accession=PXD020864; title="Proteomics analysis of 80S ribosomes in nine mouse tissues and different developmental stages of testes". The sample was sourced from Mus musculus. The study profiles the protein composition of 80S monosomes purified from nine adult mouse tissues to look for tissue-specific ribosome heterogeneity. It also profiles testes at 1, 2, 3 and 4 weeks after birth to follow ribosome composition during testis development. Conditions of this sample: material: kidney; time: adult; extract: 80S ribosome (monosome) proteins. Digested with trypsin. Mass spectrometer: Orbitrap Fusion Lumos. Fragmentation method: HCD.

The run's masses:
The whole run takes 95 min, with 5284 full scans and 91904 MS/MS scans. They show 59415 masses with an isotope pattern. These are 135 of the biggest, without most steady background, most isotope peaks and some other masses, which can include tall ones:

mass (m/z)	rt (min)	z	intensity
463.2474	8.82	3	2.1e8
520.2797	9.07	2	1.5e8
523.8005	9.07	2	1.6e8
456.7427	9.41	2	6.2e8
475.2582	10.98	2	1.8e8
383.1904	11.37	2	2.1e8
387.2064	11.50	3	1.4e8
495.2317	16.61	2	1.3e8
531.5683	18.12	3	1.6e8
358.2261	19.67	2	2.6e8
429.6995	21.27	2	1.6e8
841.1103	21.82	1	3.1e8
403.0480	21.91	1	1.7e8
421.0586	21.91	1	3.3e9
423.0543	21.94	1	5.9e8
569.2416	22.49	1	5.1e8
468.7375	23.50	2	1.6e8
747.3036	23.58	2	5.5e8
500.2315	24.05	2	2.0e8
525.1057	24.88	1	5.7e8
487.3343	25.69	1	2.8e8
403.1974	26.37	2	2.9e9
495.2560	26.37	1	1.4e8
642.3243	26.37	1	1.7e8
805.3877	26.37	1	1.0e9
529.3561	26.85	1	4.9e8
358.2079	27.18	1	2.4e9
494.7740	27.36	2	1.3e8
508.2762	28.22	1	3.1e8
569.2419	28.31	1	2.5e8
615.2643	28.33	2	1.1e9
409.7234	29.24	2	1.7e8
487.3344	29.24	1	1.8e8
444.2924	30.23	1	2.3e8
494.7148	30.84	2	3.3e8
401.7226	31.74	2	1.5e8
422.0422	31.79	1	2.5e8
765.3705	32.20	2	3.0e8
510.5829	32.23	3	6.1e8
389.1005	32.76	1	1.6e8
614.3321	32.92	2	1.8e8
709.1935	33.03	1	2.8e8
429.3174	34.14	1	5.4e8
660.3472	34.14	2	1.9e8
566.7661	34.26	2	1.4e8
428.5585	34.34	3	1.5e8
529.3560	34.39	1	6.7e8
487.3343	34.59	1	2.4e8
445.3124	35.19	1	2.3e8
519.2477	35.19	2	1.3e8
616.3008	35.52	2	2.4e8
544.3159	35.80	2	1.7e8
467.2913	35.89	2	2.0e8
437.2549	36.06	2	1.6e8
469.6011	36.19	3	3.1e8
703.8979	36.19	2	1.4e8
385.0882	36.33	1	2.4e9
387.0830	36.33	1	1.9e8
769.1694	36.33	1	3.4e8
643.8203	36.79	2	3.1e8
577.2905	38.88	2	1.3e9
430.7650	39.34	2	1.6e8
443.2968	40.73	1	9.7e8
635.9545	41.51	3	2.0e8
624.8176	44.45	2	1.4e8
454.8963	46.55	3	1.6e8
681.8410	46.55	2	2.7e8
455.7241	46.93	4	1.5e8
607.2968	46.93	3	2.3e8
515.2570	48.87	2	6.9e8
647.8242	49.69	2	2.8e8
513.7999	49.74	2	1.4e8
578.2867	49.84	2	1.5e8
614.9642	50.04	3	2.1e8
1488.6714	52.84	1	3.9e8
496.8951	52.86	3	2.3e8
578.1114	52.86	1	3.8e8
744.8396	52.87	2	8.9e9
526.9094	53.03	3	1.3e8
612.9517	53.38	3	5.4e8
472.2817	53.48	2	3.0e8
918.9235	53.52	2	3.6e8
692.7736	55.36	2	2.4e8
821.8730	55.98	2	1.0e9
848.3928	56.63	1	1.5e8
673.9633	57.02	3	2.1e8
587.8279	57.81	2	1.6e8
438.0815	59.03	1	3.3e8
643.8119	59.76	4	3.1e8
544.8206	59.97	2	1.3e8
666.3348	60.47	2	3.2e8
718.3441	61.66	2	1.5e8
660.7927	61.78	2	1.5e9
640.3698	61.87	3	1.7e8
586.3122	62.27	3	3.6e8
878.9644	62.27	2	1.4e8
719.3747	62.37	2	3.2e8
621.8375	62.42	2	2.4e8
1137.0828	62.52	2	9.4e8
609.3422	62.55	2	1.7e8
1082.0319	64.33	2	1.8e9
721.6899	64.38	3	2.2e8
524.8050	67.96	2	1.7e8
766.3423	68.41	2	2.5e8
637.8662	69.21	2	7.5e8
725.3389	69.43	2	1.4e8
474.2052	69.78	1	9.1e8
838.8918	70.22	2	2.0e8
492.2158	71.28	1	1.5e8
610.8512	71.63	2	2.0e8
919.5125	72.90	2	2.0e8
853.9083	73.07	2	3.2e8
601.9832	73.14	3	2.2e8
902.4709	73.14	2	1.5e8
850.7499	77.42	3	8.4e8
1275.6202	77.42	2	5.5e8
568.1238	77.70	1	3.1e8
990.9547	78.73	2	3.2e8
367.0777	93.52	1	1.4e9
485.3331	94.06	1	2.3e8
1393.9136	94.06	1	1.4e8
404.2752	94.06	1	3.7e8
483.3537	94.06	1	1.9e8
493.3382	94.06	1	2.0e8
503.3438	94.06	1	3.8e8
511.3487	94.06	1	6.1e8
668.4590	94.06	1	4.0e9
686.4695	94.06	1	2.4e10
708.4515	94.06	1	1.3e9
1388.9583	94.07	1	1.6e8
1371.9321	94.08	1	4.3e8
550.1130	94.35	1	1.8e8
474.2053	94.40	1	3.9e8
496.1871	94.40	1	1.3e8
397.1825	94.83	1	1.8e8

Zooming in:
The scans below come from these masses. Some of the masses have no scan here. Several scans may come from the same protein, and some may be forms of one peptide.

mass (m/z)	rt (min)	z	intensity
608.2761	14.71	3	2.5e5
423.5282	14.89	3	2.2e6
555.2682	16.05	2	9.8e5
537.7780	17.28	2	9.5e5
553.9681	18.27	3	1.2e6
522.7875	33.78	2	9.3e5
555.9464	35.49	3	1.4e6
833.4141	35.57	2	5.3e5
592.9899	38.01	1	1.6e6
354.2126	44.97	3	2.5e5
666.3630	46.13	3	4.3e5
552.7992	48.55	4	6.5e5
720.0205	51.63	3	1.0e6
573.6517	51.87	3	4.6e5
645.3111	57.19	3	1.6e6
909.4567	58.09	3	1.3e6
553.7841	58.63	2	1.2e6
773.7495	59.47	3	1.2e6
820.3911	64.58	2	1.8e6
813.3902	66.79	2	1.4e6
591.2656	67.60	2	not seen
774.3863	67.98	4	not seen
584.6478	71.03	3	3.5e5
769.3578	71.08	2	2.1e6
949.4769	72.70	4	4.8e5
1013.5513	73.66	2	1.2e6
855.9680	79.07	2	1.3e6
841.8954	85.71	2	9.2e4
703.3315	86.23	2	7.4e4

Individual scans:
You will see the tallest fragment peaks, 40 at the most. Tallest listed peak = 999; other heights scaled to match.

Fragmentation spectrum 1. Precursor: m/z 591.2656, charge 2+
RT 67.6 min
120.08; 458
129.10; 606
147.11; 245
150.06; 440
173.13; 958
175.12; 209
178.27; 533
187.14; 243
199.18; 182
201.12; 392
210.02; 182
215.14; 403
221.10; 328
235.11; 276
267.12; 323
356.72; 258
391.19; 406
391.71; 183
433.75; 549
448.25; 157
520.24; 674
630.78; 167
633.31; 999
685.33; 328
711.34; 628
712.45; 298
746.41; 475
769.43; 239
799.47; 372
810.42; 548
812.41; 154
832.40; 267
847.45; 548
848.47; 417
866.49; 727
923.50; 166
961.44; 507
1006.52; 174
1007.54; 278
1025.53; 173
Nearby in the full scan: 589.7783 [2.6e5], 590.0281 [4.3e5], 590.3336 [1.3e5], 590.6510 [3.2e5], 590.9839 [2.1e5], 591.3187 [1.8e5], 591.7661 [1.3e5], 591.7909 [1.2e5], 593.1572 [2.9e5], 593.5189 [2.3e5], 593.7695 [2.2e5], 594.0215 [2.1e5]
Call: (+43.01)-QRIDEFEAM
Estimated probability: 0.40
From: Ezrin (Ezr, P26040) (or a close relative), if the peptide is right
Matched peaks:
961.44	b7
120.08	immonium F
150.06	y1
685.33	b5
221.10	y2
832.40	b6

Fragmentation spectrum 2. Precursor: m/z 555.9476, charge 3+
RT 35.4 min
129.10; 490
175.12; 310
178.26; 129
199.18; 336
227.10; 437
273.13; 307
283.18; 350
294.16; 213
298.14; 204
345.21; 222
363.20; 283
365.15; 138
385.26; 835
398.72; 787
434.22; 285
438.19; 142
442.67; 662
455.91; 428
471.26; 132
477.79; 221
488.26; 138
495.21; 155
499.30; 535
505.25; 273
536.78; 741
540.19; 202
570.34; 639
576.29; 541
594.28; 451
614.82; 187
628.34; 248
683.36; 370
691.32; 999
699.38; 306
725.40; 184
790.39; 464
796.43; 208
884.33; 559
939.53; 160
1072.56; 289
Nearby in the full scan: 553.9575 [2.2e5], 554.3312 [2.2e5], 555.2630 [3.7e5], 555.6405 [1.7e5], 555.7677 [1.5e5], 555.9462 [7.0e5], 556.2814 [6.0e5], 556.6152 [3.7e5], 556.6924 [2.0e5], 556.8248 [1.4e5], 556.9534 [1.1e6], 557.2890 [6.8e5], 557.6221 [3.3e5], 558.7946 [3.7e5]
Call: NWHGVPGKVDAAMAGR
Estimated probability: 0.99
From: Vitronectin (Vtn, P29788)
Matched peaks:
691.32	b6
536.78	y11^2
576.29	y6
790.39	y8
594.28	b5
455.91	y14^3
683.36	y14^2
283.18	int(PGK)
175.12	y1
273.13	a2
1072.56	y11
434.22	y4
505.25	y5
294.16	int(HGV)
614.82	y13^2
495.21	b4
438.19	b3
488.26	b9^2

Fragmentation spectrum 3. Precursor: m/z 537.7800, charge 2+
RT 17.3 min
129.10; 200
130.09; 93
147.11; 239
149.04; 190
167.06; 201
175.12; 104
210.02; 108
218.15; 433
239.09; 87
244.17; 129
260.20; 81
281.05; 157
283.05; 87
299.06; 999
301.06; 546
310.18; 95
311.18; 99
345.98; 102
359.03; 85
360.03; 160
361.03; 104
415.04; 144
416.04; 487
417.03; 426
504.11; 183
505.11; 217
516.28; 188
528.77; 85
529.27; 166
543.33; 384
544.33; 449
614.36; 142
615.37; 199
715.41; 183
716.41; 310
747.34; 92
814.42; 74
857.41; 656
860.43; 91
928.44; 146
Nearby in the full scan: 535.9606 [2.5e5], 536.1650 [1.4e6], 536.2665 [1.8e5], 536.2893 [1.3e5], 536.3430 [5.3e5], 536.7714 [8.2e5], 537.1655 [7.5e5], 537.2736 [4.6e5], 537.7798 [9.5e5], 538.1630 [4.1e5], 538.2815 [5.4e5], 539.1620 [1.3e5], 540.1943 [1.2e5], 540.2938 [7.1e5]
Call: no peptide assigned

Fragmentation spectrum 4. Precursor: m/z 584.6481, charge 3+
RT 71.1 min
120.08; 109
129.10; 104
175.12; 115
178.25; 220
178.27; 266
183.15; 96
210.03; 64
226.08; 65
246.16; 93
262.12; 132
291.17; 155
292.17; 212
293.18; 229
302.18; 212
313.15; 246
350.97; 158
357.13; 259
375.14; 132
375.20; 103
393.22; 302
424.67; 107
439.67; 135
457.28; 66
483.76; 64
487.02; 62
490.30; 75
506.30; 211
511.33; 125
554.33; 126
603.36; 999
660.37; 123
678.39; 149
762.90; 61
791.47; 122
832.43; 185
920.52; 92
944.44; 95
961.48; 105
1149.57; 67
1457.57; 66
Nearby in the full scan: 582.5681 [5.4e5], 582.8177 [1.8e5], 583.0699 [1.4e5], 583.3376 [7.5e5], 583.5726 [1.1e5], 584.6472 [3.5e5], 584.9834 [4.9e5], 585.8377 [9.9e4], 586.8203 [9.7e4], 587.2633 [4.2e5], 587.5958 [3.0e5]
Call: KTIFSTLENDPLFAR
Estimated probability: 0.99
From: Peroxisomal acyl-coenzyme A oxidase 3 (Acox3, Q9EPL9)
Matched peaks:
603.36	y5
393.22	y3
302.18	y5^2
506.30	y4
832.43	y7
678.39	b6
660.37	b6-H2O
791.47	b7
175.12	y1
120.08	immonium F
961.48	y8
944.44	y8-NH3
246.16	y2
920.52	b8
490.30	b4
1149.57	b10

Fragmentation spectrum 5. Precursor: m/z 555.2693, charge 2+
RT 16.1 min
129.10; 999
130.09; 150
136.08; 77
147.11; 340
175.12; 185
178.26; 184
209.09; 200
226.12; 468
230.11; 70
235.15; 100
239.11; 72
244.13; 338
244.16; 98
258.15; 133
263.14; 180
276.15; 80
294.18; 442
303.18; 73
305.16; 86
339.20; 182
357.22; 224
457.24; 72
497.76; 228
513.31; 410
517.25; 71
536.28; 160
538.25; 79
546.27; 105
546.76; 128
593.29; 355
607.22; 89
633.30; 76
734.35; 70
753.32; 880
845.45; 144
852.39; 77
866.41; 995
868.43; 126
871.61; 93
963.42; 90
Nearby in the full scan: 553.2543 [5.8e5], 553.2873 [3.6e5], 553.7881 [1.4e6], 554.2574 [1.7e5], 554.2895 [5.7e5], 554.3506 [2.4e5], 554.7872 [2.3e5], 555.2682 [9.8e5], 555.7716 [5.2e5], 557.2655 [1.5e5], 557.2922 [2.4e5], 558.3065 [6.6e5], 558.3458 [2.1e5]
Call: DKLC(+57.02)GPYEK
Estimated probability: 0.99
From: Heat shock protein 105 kDa (Hsph1, Q61699)
Matched peaks:
129.10	y1-H2O
866.41	y7
753.32	y6
226.12	b2-H2O
593.29	y5
147.11	y1
244.13	b2
497.76	y8^2
357.22	b3
339.20	b3-H2O
536.28	y4
130.09	y1-NH3
258.15	y2-H2O
546.76	precursor-NH3^2
546.27	precursor-H2O^2
963.42	b8
276.15	y2
136.08	immonium Y
517.25	b4

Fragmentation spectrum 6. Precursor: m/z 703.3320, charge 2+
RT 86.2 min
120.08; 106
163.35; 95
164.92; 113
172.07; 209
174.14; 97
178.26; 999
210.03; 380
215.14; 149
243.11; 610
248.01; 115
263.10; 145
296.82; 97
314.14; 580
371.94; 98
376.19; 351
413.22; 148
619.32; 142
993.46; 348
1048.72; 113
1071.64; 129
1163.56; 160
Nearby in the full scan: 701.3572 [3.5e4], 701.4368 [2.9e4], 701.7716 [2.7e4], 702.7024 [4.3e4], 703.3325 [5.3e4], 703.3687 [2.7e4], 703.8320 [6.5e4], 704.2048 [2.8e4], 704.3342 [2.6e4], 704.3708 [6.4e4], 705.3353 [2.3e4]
Call: (+43.01)-GAAAVFNMSYFGK
Estimated probability: 0.40
From: Sarcosine dehydrogenase, mitochondrial (Sardh, Q99LB7), if the peptide is right
Matched peaks:
243.11	b3
314.14	b4
993.46	y8
172.07	b2
1163.56	y10
413.22	b5
120.08	immonium F

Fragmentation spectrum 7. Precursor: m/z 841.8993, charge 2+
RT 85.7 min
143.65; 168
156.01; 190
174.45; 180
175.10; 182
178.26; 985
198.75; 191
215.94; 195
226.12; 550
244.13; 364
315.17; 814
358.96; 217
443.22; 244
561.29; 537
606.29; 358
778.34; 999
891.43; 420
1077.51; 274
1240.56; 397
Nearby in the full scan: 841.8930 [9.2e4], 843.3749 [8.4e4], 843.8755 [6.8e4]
Call: (+43.01)-SIAQYWLGC(+57.02)PTSEK
Estimated probability: 0.90
From: Vitronectin (Vtn, P29788)
Matched peaks:
778.34	y7
315.17	b3
226.12	b2-H2O
561.29	y5
891.43	y8
1240.56	y10
244.13	b2
606.29	b5
1077.51	y9
443.22	b4

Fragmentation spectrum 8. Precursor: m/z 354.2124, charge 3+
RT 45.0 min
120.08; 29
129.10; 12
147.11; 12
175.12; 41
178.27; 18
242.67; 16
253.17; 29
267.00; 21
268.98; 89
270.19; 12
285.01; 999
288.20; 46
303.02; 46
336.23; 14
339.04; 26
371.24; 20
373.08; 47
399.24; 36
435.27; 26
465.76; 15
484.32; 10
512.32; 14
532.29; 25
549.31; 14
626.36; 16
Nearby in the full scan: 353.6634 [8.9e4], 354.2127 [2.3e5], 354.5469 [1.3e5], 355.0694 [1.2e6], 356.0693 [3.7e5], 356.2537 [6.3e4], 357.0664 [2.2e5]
Call: LRELNFLR
Estimated probability: 0.99
From: Peroxisomal acyl-coenzyme A oxidase 3 (Acox3, Q9EPL9)
Matched peaks:
288.20	y2
175.12	y1
399.24	b3
120.08	immonium F
253.17	b2-NH3
435.27	y3
532.29	y4-NH3
371.24	a3
626.36	b5
465.76	y7-NH3^2
512.32	b4
549.31	y4
270.19	b2
484.32	a4

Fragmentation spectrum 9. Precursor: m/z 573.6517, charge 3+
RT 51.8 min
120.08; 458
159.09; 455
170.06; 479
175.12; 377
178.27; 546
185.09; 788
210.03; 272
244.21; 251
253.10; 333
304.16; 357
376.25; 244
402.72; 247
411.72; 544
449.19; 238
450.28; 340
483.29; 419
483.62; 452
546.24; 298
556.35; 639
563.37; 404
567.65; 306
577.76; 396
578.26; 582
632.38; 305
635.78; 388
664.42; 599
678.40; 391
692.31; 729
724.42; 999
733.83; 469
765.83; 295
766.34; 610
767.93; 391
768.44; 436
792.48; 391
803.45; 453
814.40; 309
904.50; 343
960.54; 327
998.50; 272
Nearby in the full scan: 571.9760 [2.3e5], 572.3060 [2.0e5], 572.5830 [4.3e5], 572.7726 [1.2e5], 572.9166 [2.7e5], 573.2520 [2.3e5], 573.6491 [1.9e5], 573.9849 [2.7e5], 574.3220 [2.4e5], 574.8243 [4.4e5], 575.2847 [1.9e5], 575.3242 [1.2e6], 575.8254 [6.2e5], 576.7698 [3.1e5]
Call: (+42.01)-AASPSKTEIQTIFKR
Estimated probability: 0.99
From: ADP-ribosylation factor GTPase-activating protein 2 (Arfgap2, Q99K28)
Matched peaks:
724.42	y12^2
185.09	b2
664.42	y5
120.08	immonium F
803.45	y14^2
483.62	y12^3 M+1
483.29	y12^3
563.37	y4
792.48	y6
767.93	y13^2
175.12	y1
450.28	y3
814.40	b8
567.65	precursor-H2O^3
632.38	y10^2

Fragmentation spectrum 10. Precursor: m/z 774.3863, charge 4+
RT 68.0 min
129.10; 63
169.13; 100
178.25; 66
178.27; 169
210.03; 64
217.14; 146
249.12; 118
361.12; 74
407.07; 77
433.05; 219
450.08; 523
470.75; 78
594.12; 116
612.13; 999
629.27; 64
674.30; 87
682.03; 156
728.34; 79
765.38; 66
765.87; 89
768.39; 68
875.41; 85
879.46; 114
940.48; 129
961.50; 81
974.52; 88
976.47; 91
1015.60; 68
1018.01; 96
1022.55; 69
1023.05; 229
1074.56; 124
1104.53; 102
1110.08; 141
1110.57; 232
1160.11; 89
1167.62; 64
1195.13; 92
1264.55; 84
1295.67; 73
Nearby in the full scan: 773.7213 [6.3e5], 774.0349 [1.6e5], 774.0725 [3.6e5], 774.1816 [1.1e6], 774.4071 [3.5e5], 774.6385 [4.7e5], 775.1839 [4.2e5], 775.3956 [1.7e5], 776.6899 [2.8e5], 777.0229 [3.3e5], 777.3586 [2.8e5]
Call: LMNDMTAVALNYGIYKQDLPNAEEKPR
Estimated probability: 0.60
From: Heat shock protein 105 kDa (Hsph1, Q61699), if the peptide is right
Matched peaks:
217.14	a2
1110.08	y19^2
940.48	y8
1074.56	y18^2
879.46	y15^2
1018.01	y17^2
1195.13	y21^2
470.75	y8^2

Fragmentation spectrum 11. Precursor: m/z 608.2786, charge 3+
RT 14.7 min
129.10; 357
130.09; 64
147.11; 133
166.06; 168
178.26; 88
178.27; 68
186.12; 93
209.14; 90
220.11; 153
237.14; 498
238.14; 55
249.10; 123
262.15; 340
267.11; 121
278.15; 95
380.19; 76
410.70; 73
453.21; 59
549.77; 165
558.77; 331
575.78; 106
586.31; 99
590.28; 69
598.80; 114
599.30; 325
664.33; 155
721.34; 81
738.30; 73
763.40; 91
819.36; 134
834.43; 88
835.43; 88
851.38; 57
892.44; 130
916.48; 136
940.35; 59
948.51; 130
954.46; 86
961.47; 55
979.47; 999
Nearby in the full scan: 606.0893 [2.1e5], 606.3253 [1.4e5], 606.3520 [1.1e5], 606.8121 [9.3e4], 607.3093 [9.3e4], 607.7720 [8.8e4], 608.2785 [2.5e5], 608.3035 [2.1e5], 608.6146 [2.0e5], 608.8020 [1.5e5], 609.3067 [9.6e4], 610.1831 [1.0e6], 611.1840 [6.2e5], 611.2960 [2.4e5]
Call: GKDEKYNHIDESEMK
Estimated probability: 0.90
From: Heat shock protein 105 kDa (Hsph1, Q61699)
Matched peaks:
129.10	y1-H2O
819.36	y13^2
147.11	y1
278.15	y2
186.12	b2
954.46	b8-H2O
738.30	y6
130.09	y1-NH3
851.38	y7
Probable co-eluting peptide: VHSEVSSLDSR/2 at m/z 608.30, with b2 237.14, y2 262.15, b4 453.21, y6 664.33, y7 763.40, y8 892.44, y9 979.47

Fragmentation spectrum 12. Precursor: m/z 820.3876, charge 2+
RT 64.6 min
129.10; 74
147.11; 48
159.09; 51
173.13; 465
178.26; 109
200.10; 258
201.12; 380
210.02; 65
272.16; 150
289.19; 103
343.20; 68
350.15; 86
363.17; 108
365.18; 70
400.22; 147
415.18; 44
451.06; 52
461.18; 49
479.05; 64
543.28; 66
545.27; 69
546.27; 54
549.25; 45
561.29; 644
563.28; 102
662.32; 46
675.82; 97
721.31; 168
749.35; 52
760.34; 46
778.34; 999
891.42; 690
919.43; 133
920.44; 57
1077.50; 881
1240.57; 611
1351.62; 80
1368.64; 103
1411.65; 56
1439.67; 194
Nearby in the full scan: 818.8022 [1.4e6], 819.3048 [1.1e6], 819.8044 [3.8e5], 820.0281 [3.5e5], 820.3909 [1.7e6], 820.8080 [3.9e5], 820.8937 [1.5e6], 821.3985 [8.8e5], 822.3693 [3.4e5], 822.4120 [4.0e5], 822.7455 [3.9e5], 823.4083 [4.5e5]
Compared with scan 7, the neutral mass is about 43.02 Da lighter. Shared peaks include scan 7's y5, y7, y8, y9 and y10.
Call: SIAQYWLGC(+57.02)PTSEK
Estimated probability: 0.90
From: Vitronectin (Vtn, P29788)
Matched peaks:
778.34	y7
1077.50	y9
891.42	y8
561.29	y5
1240.57	y10
173.13	a2
201.12	b2
200.10	int(AQ)
1439.67	y12
721.31	y6
272.16	b3
400.22	b4
1368.64	y11
563.28	b5
675.82	y11-H2O^2
350.15	int(YW)
129.10	y1-H2O
545.27	b5-H2O
543.28	y5-H2O
749.35	b6
159.09	immonium W
147.11	y1
760.34	y7-H2O
549.25	int(AQYW)
415.18	int(PTSE)

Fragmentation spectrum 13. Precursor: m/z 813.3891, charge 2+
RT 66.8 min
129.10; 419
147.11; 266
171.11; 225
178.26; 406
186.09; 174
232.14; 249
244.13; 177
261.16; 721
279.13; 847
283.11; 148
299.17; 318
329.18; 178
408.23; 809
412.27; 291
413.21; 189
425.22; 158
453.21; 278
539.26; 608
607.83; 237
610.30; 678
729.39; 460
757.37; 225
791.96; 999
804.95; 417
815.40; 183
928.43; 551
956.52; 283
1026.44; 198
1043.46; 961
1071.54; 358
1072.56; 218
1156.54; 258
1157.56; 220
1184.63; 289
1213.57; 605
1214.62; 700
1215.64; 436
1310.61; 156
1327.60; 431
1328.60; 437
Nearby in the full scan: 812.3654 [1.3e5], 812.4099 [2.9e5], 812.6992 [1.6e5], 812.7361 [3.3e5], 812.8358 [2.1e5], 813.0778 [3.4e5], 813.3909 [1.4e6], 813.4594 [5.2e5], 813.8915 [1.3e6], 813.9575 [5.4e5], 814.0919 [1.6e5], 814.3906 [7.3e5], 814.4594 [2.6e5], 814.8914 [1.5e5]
Call: LGQNGLDNGFAMFNK
Estimated probability: 0.99
From: Peroxisomal acyl-coenzyme A oxidase 3 (Acox3, Q9EPL9)
Matched peaks:
1043.46	y9
408.23	y3
261.16	y2
610.30	y5
539.26	y4
1213.57	y11
928.43	y8
1328.60	y12 M+1
1327.60	y12
129.10	y1-H2O
299.17	b3
453.21	b5-NH3
147.11	y1
1156.54	y10
171.11	b2
757.37	y6
1026.44	y9-NH3
413.21	b4
244.13	y2-NH3
186.09	int(GQ)
Probable co-eluting peptide: LTNILDGGIPNTELR/2 at m/z 813.45, with b3 329.18, y6 729.39, y9 956.52, y10 1071.54, y11 1184.63

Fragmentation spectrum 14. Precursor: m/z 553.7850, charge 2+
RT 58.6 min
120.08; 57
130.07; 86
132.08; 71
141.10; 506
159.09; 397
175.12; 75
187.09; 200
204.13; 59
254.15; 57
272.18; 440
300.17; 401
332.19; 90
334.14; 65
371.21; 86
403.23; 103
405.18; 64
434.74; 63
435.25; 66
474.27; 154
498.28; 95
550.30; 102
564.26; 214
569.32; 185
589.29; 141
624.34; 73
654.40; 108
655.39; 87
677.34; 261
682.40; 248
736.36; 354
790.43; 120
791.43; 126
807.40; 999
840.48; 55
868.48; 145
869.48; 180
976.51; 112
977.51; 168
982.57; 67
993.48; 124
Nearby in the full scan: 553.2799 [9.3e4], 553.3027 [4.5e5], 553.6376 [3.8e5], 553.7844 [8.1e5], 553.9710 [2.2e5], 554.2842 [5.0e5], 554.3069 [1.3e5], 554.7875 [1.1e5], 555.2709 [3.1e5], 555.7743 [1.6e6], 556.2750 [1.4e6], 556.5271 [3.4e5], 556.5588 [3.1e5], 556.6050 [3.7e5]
Call: LWAFDAAQGK
Estimated probability: 0.99
From: Protein AMBP (Ambp, Q07456)
Matched peaks:
807.40	y8
272.18	a2
300.17	b2
159.09	immonium W
736.36	y7
474.27	y5
589.29	y6
993.48	y9
403.23	y4
332.19	y3
371.21	b3
334.14	int(AFD)
405.18	int(AFDA)
204.13	y2
120.08	immonium F
Probable co-eluting peptide: RVNQAIWLLC(+57.02)TGAR/3 at m/z 553.30, with y1 175.12, b4 498.28, y5 564.26, b5 569.32, y6 677.34, b6 682.40, y7 790.43, b7 868.48

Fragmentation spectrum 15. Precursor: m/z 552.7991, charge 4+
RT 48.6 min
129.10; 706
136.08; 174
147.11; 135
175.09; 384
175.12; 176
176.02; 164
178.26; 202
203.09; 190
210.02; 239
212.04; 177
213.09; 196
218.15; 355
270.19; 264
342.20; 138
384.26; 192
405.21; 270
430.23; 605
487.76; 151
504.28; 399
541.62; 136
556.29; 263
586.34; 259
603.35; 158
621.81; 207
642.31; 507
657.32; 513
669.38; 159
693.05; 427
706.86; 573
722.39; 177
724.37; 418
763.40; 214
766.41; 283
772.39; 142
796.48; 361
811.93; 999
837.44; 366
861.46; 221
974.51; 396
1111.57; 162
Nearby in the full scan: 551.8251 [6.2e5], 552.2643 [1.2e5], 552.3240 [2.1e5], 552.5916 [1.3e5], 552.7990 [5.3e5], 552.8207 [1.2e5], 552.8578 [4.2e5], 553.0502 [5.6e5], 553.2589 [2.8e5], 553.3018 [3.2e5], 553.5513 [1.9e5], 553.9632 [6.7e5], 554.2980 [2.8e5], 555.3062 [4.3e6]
Call: MAGVKVPLVAMHHAYVVTER
Estimated probability: 0.99
From: Sarcosine dehydrogenase, mitochondrial (Sardh, Q99LB7)
Matched peaks:
811.93	y14^2
706.86	y12^2
657.32	y11^2
693.05	y19^3
504.28	y4
974.51	y8
175.09	a2
837.44	y7
796.48	b8
766.41	y6
405.21	y3
556.29	y9^2
586.34	b6
861.46	y15^2
763.40	y13^2
621.81	y10^2
384.26	int(GVKV)
203.09	b2
175.12	y1
136.08	immonium Y
1111.57	y9
669.38	y18^3
603.35	y5
487.76	y8^2
342.20	b7^2
541.62	y14^3

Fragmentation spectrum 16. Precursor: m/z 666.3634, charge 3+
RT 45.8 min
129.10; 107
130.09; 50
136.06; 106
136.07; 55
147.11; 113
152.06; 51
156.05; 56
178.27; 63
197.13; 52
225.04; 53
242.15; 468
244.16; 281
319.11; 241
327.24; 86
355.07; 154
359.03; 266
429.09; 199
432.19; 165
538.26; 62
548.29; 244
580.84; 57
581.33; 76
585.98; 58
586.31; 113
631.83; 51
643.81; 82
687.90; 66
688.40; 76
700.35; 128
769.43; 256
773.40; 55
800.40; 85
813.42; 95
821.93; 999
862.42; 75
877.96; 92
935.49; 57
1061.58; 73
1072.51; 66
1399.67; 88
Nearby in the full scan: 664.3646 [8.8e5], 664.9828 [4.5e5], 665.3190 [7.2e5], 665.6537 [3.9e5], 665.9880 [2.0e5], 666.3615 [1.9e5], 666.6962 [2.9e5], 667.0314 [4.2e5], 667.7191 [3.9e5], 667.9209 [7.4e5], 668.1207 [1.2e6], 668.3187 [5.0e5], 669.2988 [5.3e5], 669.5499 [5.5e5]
Call: AGLLPNHRPQLPEGC(+57.02)LPK
Estimated probability: 0.90
From: Large ribosomal subunit protein mL66 (Mrps18a, Q99N85)
Matched peaks:
821.93	y14^2
242.15	b3
244.16	y2
586.31	y15^3 M+1
147.11	y1
129.10	y1-H2O
813.42	y14-NH3^2
800.40	y7
585.98	y15^3
773.40	y13^2
130.09	y1-NH3

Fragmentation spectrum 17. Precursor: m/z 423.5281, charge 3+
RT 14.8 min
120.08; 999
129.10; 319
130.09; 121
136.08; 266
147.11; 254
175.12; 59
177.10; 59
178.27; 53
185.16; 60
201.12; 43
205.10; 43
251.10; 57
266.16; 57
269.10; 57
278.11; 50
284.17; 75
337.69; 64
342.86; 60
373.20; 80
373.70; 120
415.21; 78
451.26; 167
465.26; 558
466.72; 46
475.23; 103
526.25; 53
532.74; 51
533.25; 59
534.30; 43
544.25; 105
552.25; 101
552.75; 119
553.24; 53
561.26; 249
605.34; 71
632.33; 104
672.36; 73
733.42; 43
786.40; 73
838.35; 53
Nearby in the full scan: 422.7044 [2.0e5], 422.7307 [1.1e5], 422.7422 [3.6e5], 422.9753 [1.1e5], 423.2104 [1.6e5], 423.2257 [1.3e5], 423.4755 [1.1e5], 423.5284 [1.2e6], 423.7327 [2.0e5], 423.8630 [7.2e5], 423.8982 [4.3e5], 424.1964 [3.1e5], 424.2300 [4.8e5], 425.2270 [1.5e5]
Call: FGDYNKEMHK
Estimated probability: 0.99
From: Ezrin (Ezr, P26040)
Matched peaks:
120.08	immonium F
129.10	y1-H2O
136.08	immonium Y
147.11	y1
561.26	y9^2
130.09	y1-NH3
552.75	y9-NH3^2
544.25	y4
475.23	y7^2
552.25	y9-H2O^2
415.21	y3
284.17	y2
672.36	y5
177.10	a2
533.25	y8^2 M+1
266.16	y2-H2O
269.10	int(MH)
526.25	y4-H2O
532.74	y8^2
278.11	int(YN)
205.10	b2

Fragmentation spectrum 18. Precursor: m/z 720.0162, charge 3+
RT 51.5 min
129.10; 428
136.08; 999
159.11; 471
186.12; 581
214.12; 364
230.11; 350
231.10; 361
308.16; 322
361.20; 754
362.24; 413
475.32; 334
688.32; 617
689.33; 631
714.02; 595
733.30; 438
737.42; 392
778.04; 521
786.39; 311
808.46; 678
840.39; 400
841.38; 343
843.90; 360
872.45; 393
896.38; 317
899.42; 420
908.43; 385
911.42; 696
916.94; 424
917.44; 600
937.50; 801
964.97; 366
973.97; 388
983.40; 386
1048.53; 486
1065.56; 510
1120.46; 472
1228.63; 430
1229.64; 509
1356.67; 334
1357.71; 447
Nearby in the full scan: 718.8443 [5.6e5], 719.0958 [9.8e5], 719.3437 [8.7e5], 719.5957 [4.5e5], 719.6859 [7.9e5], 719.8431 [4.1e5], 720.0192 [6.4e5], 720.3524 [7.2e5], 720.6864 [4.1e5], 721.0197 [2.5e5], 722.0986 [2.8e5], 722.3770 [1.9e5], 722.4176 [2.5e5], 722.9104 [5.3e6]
Call: QTIEN(+0.98)SQGAYQEAFDISKK
Estimated probability: 0.98
From: 14-3-3 protein theta (Ywhaq, P68254)
Matched peaks:
136.08	immonium Y
937.50	y8
808.46	y7
714.02	precursor-H2O^3
1065.56	y9
1229.64	y10 M+1
1048.53	y9-NH3
1228.63	y10
129.10	y1-H2O
899.42	y16-H2O^2
362.24	y3
737.42	y6
908.43	y16^2
964.97	y17^2
843.90	y15^2
230.11	b2
841.38	b8-H2O
1356.67	y12
475.32	y4
786.39	y14^2

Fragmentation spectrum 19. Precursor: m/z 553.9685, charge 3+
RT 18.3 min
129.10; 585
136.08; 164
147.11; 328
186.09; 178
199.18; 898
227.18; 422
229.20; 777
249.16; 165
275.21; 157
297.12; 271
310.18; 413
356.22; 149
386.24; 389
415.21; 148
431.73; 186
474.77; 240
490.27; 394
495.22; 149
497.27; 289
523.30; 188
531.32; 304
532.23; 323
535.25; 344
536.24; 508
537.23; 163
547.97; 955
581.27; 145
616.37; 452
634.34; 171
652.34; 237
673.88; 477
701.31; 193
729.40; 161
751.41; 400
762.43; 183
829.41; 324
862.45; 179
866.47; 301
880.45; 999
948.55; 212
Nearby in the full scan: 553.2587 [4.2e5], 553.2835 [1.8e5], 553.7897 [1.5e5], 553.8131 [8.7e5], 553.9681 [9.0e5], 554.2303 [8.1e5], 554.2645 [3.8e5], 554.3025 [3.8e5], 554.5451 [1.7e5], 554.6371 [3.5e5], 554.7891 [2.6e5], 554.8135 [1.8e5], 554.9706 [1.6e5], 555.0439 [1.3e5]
Call: QGQDGLLSVKETEKK
Estimated probability: 0.99
From: Endoplasmic reticulum resident protein 29 (Erp29, P57759)
Matched peaks:
880.45	b9-H2O
547.97	precursor-H2O^3
199.18	int(LL-CO)
129.10	y1-H2O
673.88	y12^2
616.37	y11^2
227.18	int(LL)
386.24	y3-H2O
147.11	y1
531.32	y9^2
297.12	b3-NH3
474.77	y8^2
762.43	y6
186.09	b2
634.34	y5
729.40	y13-NH3^2
275.21	y2
581.27	b6-H2O

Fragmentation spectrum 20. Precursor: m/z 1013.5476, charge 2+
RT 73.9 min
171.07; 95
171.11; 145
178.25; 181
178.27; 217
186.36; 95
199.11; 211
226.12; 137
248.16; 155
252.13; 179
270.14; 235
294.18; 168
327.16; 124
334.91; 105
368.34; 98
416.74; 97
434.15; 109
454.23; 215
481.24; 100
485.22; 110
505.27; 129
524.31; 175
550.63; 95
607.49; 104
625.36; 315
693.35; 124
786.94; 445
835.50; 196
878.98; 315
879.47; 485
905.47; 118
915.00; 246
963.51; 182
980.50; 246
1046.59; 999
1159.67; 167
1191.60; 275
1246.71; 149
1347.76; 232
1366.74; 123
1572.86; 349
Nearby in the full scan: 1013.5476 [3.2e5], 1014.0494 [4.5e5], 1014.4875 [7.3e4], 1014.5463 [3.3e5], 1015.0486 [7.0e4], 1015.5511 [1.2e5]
Call: TPAPSPQTSLPNPITYLTK
Estimated probability: 0.99
From: NADH dehydrogenase [ubiquinone] 1 beta subcomplex subunit 10 (Ndufb10, Q9DCS9)
Matched peaks:
1046.59	y9
786.94	y14^2
1572.86	y14
625.36	y5
878.98	y16^2
1191.60	b12
980.50	b10
270.14	b3
1347.76	y12
454.23	b5
199.11	b2
835.50	y7
252.13	b3-H2O
524.31	y4
1159.67	y10
248.16	y2
1246.71	y11
171.11	a2
226.12	int(PQ)
327.16	int(PQT)
905.47	y17-H2O^2

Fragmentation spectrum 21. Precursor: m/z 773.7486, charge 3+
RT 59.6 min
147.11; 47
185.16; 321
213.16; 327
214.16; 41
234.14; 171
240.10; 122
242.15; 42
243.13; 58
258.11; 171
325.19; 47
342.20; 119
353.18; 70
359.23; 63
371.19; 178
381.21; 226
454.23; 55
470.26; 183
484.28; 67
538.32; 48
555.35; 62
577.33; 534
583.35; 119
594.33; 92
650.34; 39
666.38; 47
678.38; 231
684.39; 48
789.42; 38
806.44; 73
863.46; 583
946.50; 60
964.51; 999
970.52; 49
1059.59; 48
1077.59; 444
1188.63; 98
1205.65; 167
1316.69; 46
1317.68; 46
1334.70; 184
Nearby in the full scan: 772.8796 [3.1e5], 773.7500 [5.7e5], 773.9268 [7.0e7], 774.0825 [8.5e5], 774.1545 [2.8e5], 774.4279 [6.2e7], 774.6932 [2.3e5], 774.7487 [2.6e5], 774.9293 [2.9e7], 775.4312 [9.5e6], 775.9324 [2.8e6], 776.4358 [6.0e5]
Call: ISFVNNVATLQFAKVEPAN(+0.98)AGK
Estimated probability: 0.20
Could also be: ISFVNNVATLQ(+0.98)FAKVEPANAGK (0.05)
From: Titin (Ttn, A2ASS6), if the peptide is right
Matched peaks for the leading candidate:
678.38	y13-H2O^2
1334.70	b12
946.50	b9
1059.59	b10
147.11	y1
1317.68	b12-NH3
1316.69	b12-H2O

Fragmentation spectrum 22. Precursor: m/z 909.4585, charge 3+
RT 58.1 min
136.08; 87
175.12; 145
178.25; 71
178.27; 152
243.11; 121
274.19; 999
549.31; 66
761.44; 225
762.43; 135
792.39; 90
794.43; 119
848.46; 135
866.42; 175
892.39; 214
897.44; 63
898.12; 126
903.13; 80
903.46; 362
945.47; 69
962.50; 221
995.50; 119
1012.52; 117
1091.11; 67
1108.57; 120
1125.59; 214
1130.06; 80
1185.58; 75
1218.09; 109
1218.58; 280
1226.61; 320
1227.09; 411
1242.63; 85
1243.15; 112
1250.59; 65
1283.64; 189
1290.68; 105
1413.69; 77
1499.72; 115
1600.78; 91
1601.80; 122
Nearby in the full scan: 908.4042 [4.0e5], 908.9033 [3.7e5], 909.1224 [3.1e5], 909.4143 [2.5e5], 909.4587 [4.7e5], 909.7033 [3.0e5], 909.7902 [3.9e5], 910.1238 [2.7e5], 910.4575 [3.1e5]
Call: QNLLDRTGNITSEGTYNSPFKDVR via the M+1 peak
Estimated probability: 0.99
From: Peroxisomal acyl-coenzyme A oxidase 3 (Acox3, Q9EPL9)
Matched peaks:
274.19	y2
903.46	precursor-NH3^3
1226.61	y10
1218.58	b22-NH3^2 M+1
761.44	y6
962.50	y8
1125.59	b10
1283.64	y11
175.12	y1
848.46	y7
243.11	b2
1108.57	b10-NH3
995.50	b9-NH3
1012.52	b9
1499.72	b14
1218.09	b22-NH3^2
1600.78	b15
792.39	b15-NH3^2
136.08	immonium Y
1185.58	y21^2
945.47	y8-NH3

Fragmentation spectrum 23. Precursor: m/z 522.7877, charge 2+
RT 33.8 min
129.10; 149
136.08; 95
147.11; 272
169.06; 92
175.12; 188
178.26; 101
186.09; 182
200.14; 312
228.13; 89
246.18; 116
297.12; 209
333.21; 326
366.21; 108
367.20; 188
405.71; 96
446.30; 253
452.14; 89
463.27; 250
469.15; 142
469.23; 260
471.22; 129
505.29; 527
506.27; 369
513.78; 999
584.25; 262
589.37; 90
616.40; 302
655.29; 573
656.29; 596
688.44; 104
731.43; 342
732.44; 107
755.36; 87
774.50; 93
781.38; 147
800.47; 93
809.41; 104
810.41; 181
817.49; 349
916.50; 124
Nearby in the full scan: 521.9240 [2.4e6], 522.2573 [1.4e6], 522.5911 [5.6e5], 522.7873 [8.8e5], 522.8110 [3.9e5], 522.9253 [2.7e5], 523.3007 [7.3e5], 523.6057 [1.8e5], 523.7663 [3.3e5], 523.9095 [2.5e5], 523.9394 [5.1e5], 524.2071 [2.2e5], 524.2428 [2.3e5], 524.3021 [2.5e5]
Call: QGQDGLLSVK
Estimated probability: 0.99
From: Endoplasmic reticulum resident protein 29 (Erp29, P57759)
Matched peaks:
513.78	precursor-H2O^2
731.43	y7
333.21	y3
616.40	y6
147.11	y1
446.30	y4
297.12	b3-NH3
186.09	b2
129.10	y1-H2O
781.38	b8-H2O
916.50	y9
246.18	y2
169.06	b2-NH3

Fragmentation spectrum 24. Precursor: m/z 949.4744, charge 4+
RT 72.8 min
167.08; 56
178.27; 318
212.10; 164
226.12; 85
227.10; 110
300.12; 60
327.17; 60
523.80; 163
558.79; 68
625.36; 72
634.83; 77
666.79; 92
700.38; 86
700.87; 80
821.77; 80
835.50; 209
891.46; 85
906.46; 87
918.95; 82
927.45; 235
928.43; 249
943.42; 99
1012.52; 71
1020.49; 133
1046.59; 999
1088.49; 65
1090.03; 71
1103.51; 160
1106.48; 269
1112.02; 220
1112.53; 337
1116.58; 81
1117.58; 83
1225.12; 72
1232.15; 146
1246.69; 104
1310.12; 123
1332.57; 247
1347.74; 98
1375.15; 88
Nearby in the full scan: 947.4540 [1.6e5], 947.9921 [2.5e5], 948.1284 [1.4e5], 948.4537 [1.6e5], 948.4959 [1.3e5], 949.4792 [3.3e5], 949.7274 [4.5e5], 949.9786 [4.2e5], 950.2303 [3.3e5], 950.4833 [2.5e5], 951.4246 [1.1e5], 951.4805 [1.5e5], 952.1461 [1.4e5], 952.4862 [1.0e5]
Relative to scan 20, the neutral mass is about 1768.79 Da heavier. The peaks in common include that scan's y5, y7, y9, y11 and y12.
Call: PDSWDKDVYPEPPSRTPAPSPQTSLPNPITYLTK
Estimated probability: 0.90
From: NADH dehydrogenase [ubiquinone] 1 beta subcomplex subunit 10 (Ndufb10, Q9DCS9)
Matched peaks:
1046.59	y9
1112.53	b20^2 M+1
1106.48	b9
1332.57	b11
1112.02	b20^2
835.50	y7
212.10	int(PN)
523.80	y9^2
1103.51	b20-NH3^2
1232.15	y23^2
1310.12	b24-NH3^2
227.10	int(PE)
1246.69	y11
943.42	b8
1347.74	y12
666.79	b11^2
1375.15	b25^2
226.12	int(PQ)
821.77	y23^3
625.36	y5
327.17	int(PQT)
300.12	b3

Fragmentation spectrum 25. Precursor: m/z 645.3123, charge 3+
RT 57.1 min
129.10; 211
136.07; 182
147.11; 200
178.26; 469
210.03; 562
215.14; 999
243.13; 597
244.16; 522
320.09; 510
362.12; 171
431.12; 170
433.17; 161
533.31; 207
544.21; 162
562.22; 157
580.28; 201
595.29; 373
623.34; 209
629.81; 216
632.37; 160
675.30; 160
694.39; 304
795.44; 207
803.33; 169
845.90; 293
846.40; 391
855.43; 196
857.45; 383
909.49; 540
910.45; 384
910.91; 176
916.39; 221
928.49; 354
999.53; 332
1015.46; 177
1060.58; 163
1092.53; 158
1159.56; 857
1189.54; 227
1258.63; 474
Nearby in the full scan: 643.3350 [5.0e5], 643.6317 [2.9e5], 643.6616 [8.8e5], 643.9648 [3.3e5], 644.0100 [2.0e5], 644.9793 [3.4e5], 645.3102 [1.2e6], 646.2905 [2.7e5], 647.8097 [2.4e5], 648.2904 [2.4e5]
Call: unassigned
Some peaks fit a peptide that may have been co-isolated: IEGDM(+15.99)IVC(+57.02)AAYAHELPK/3 at m/z 644.98, with y1 147.11, b2 243.13, y2 244.16, b5 562.22, b6 675.30, y6 694.39, y7 857.45, y8 928.49, y9 999.53, y10 1159.56, y11 1258.63

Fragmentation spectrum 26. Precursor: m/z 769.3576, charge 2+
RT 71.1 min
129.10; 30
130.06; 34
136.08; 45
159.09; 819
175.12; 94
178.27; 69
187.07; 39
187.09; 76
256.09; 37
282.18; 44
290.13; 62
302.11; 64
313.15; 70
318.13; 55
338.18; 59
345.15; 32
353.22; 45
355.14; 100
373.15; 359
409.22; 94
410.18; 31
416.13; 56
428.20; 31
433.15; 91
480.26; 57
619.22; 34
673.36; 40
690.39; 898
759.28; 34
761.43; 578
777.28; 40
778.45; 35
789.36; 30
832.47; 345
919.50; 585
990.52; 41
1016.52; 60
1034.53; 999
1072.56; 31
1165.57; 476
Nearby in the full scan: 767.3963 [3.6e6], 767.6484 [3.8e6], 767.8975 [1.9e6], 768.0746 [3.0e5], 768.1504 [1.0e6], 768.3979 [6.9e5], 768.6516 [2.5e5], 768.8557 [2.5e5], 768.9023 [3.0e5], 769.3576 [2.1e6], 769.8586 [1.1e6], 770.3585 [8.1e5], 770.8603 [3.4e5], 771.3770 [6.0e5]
Call: ADWMDSAAPLAAYR
Estimated probability: 0.99
From: Peroxisomal acyl-coenzyme A oxidase 3 (Acox3, Q9EPL9)
Matched peaks:
1034.53	y10
690.39	y6
159.09	immonium W
919.50	y9
761.43	y7
1165.57	y11
373.15	b3
832.47	y8
355.14	b3-H2O
409.22	y3
175.12	y1
433.15	int(DWM)
302.11	int(DW)
290.13	int(WM-CO)
1016.52	y10-H2O
338.18	y2
480.26	y4
318.13	int(WM)
136.08	immonium Y
353.22	int(AAPL)
282.18	int(APL)
673.36	y6-NH3
777.28	b7
187.07	b2
759.28	b7-H2O
619.22	b5

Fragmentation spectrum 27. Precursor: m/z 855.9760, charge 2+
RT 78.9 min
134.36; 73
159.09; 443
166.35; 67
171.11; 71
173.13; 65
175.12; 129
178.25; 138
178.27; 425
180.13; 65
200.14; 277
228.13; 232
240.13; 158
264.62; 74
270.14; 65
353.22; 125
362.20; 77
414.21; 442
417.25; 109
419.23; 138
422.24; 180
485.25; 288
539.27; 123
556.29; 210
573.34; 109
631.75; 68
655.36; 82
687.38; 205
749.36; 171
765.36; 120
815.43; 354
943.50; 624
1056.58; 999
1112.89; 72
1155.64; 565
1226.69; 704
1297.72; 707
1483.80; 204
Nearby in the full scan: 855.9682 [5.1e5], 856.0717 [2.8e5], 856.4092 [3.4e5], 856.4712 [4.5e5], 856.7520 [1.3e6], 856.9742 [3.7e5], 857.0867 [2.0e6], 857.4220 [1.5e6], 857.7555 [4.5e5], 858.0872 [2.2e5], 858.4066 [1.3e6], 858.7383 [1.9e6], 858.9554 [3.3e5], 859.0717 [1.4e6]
Call: NLWAAVLQQNGVLER
Estimated probability: 0.90
From: Peroxisomal acyl-coenzyme A oxidase 3 (Acox3, Q9EPL9)
Matched peaks:
1056.58	y9
1297.72	y12
1226.69	y11
943.50	y8
1155.64	y10
159.09	immonium W
414.21	b3
815.43	y7
485.25	b4
200.14	a2
228.13	b2
556.29	b5
687.38	y6
1483.80	y13
175.12	y1
539.27	b5-NH3
573.34	y5
417.25	y3
655.36	b6
171.11	int(AV)

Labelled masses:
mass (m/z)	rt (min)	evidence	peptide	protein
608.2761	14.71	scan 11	GKDEKYNHIDESEMK	Hsph1
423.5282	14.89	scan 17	FGDYNKEMHK	Ezr
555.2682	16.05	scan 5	DKLC(+57.02)GPYEK	Hsph1
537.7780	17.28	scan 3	no label	-
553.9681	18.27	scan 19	QGQDGLLSVKETEKK	Erp29
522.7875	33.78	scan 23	QGQDGLLSVK	Erp29
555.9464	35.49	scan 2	NWHGVPGKVDAAMAGR	Vtn
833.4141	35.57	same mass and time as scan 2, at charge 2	NWHGVPGKVDAAMAGR	Vtn
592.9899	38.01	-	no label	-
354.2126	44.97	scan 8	LRELNFLR	Acox3
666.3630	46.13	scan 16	AGLLPNHRPQLPEGC(+57.02)LPK	Mrps18a
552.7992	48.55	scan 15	MAGVKVPLVAMHHAYVVTER	Sardh
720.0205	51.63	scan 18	QTIEN(+0.98)SQGAYQEAFDISKK	Ywhaq
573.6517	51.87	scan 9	(+42.01)-AASPSKTEIQTIFKR	Arfgap2
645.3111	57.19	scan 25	no label	-
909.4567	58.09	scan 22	QNLLDRTGNITSEGTYNSPFKDVR via the M+1 peak	Acox3
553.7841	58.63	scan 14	LWAFDAAQGK	Ambp
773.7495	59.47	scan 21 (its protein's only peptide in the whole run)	ISFVNNVATLQFAKVEPAN(+0.98)AGK (only a guess)	Ttn, if the peptide is right (rests on one peptide)
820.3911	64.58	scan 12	SIAQYWLGC(+57.02)PTSEK	Vtn
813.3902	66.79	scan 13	LGQNGLDNGFAMFNK	Acox3
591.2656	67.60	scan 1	(+43.01)-QRIDEFEAM (only a guess)	Ezr (or a close relative), if the peptide is right
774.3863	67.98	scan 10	LMNDMTAVALNYGIYKQDLPNAEEKPR (uncertain)	Hsph1, if the peptide is right
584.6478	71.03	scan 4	KTIFSTLENDPLFAR	Acox3
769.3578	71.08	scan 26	ADWMDSAAPLAAYR	Acox3
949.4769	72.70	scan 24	PDSWDKDVYPEPPSRTPAPSPQTSLPNPITYLTK	Ndufb10
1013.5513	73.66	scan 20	TPAPSPQTSLPNPITYLTK	Ndufb10
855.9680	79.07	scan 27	NLWAAVLQQNGVLER	Acox3
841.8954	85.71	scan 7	(+43.01)-SIAQYWLGC(+57.02)PTSEK	Vtn
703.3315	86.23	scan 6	(+43.01)-GAAAVFNMSYFGK (only a guess)	Sardh, if the peptide is right

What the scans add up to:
- Scans 2, 7 and 12: 2 peptides of Vitronectin (Vtn, P29788). These scans cover residues 337-352 and 465-478 of its 478 residues.
- Scans 4, 8, 13, 22, 26 and 27: 6 peptides of Peroxisomal acyl-coenzyme A oxidase 3 (Acox3, Q9EPL9). These scans cover residues 49-63, 74-81, 251-265, 271-294, 506-519 and 665-679 of its 700 residues.
- Scans 5 and 11: 2 peptides of Heat shock protein 105 kDa (Hsph1, Q61699). These scans cover residues 648-656 and 736-750 of its 858 residues. Scan 10 may belong here too.
- Scans 19 and 23: 2 peptides of Endoplasmic reticulum resident protein 29 (Erp29, P57759). These scans cover residues 185-199 of its 262 residues.
- Scans 20 and 24: 2 peptides of NADH dehydrogenase [ubiquinone] 1 beta subcomplex subunit 10 (Ndufb10, Q9DCS9). These scans cover residues 2-35 of its 176 residues.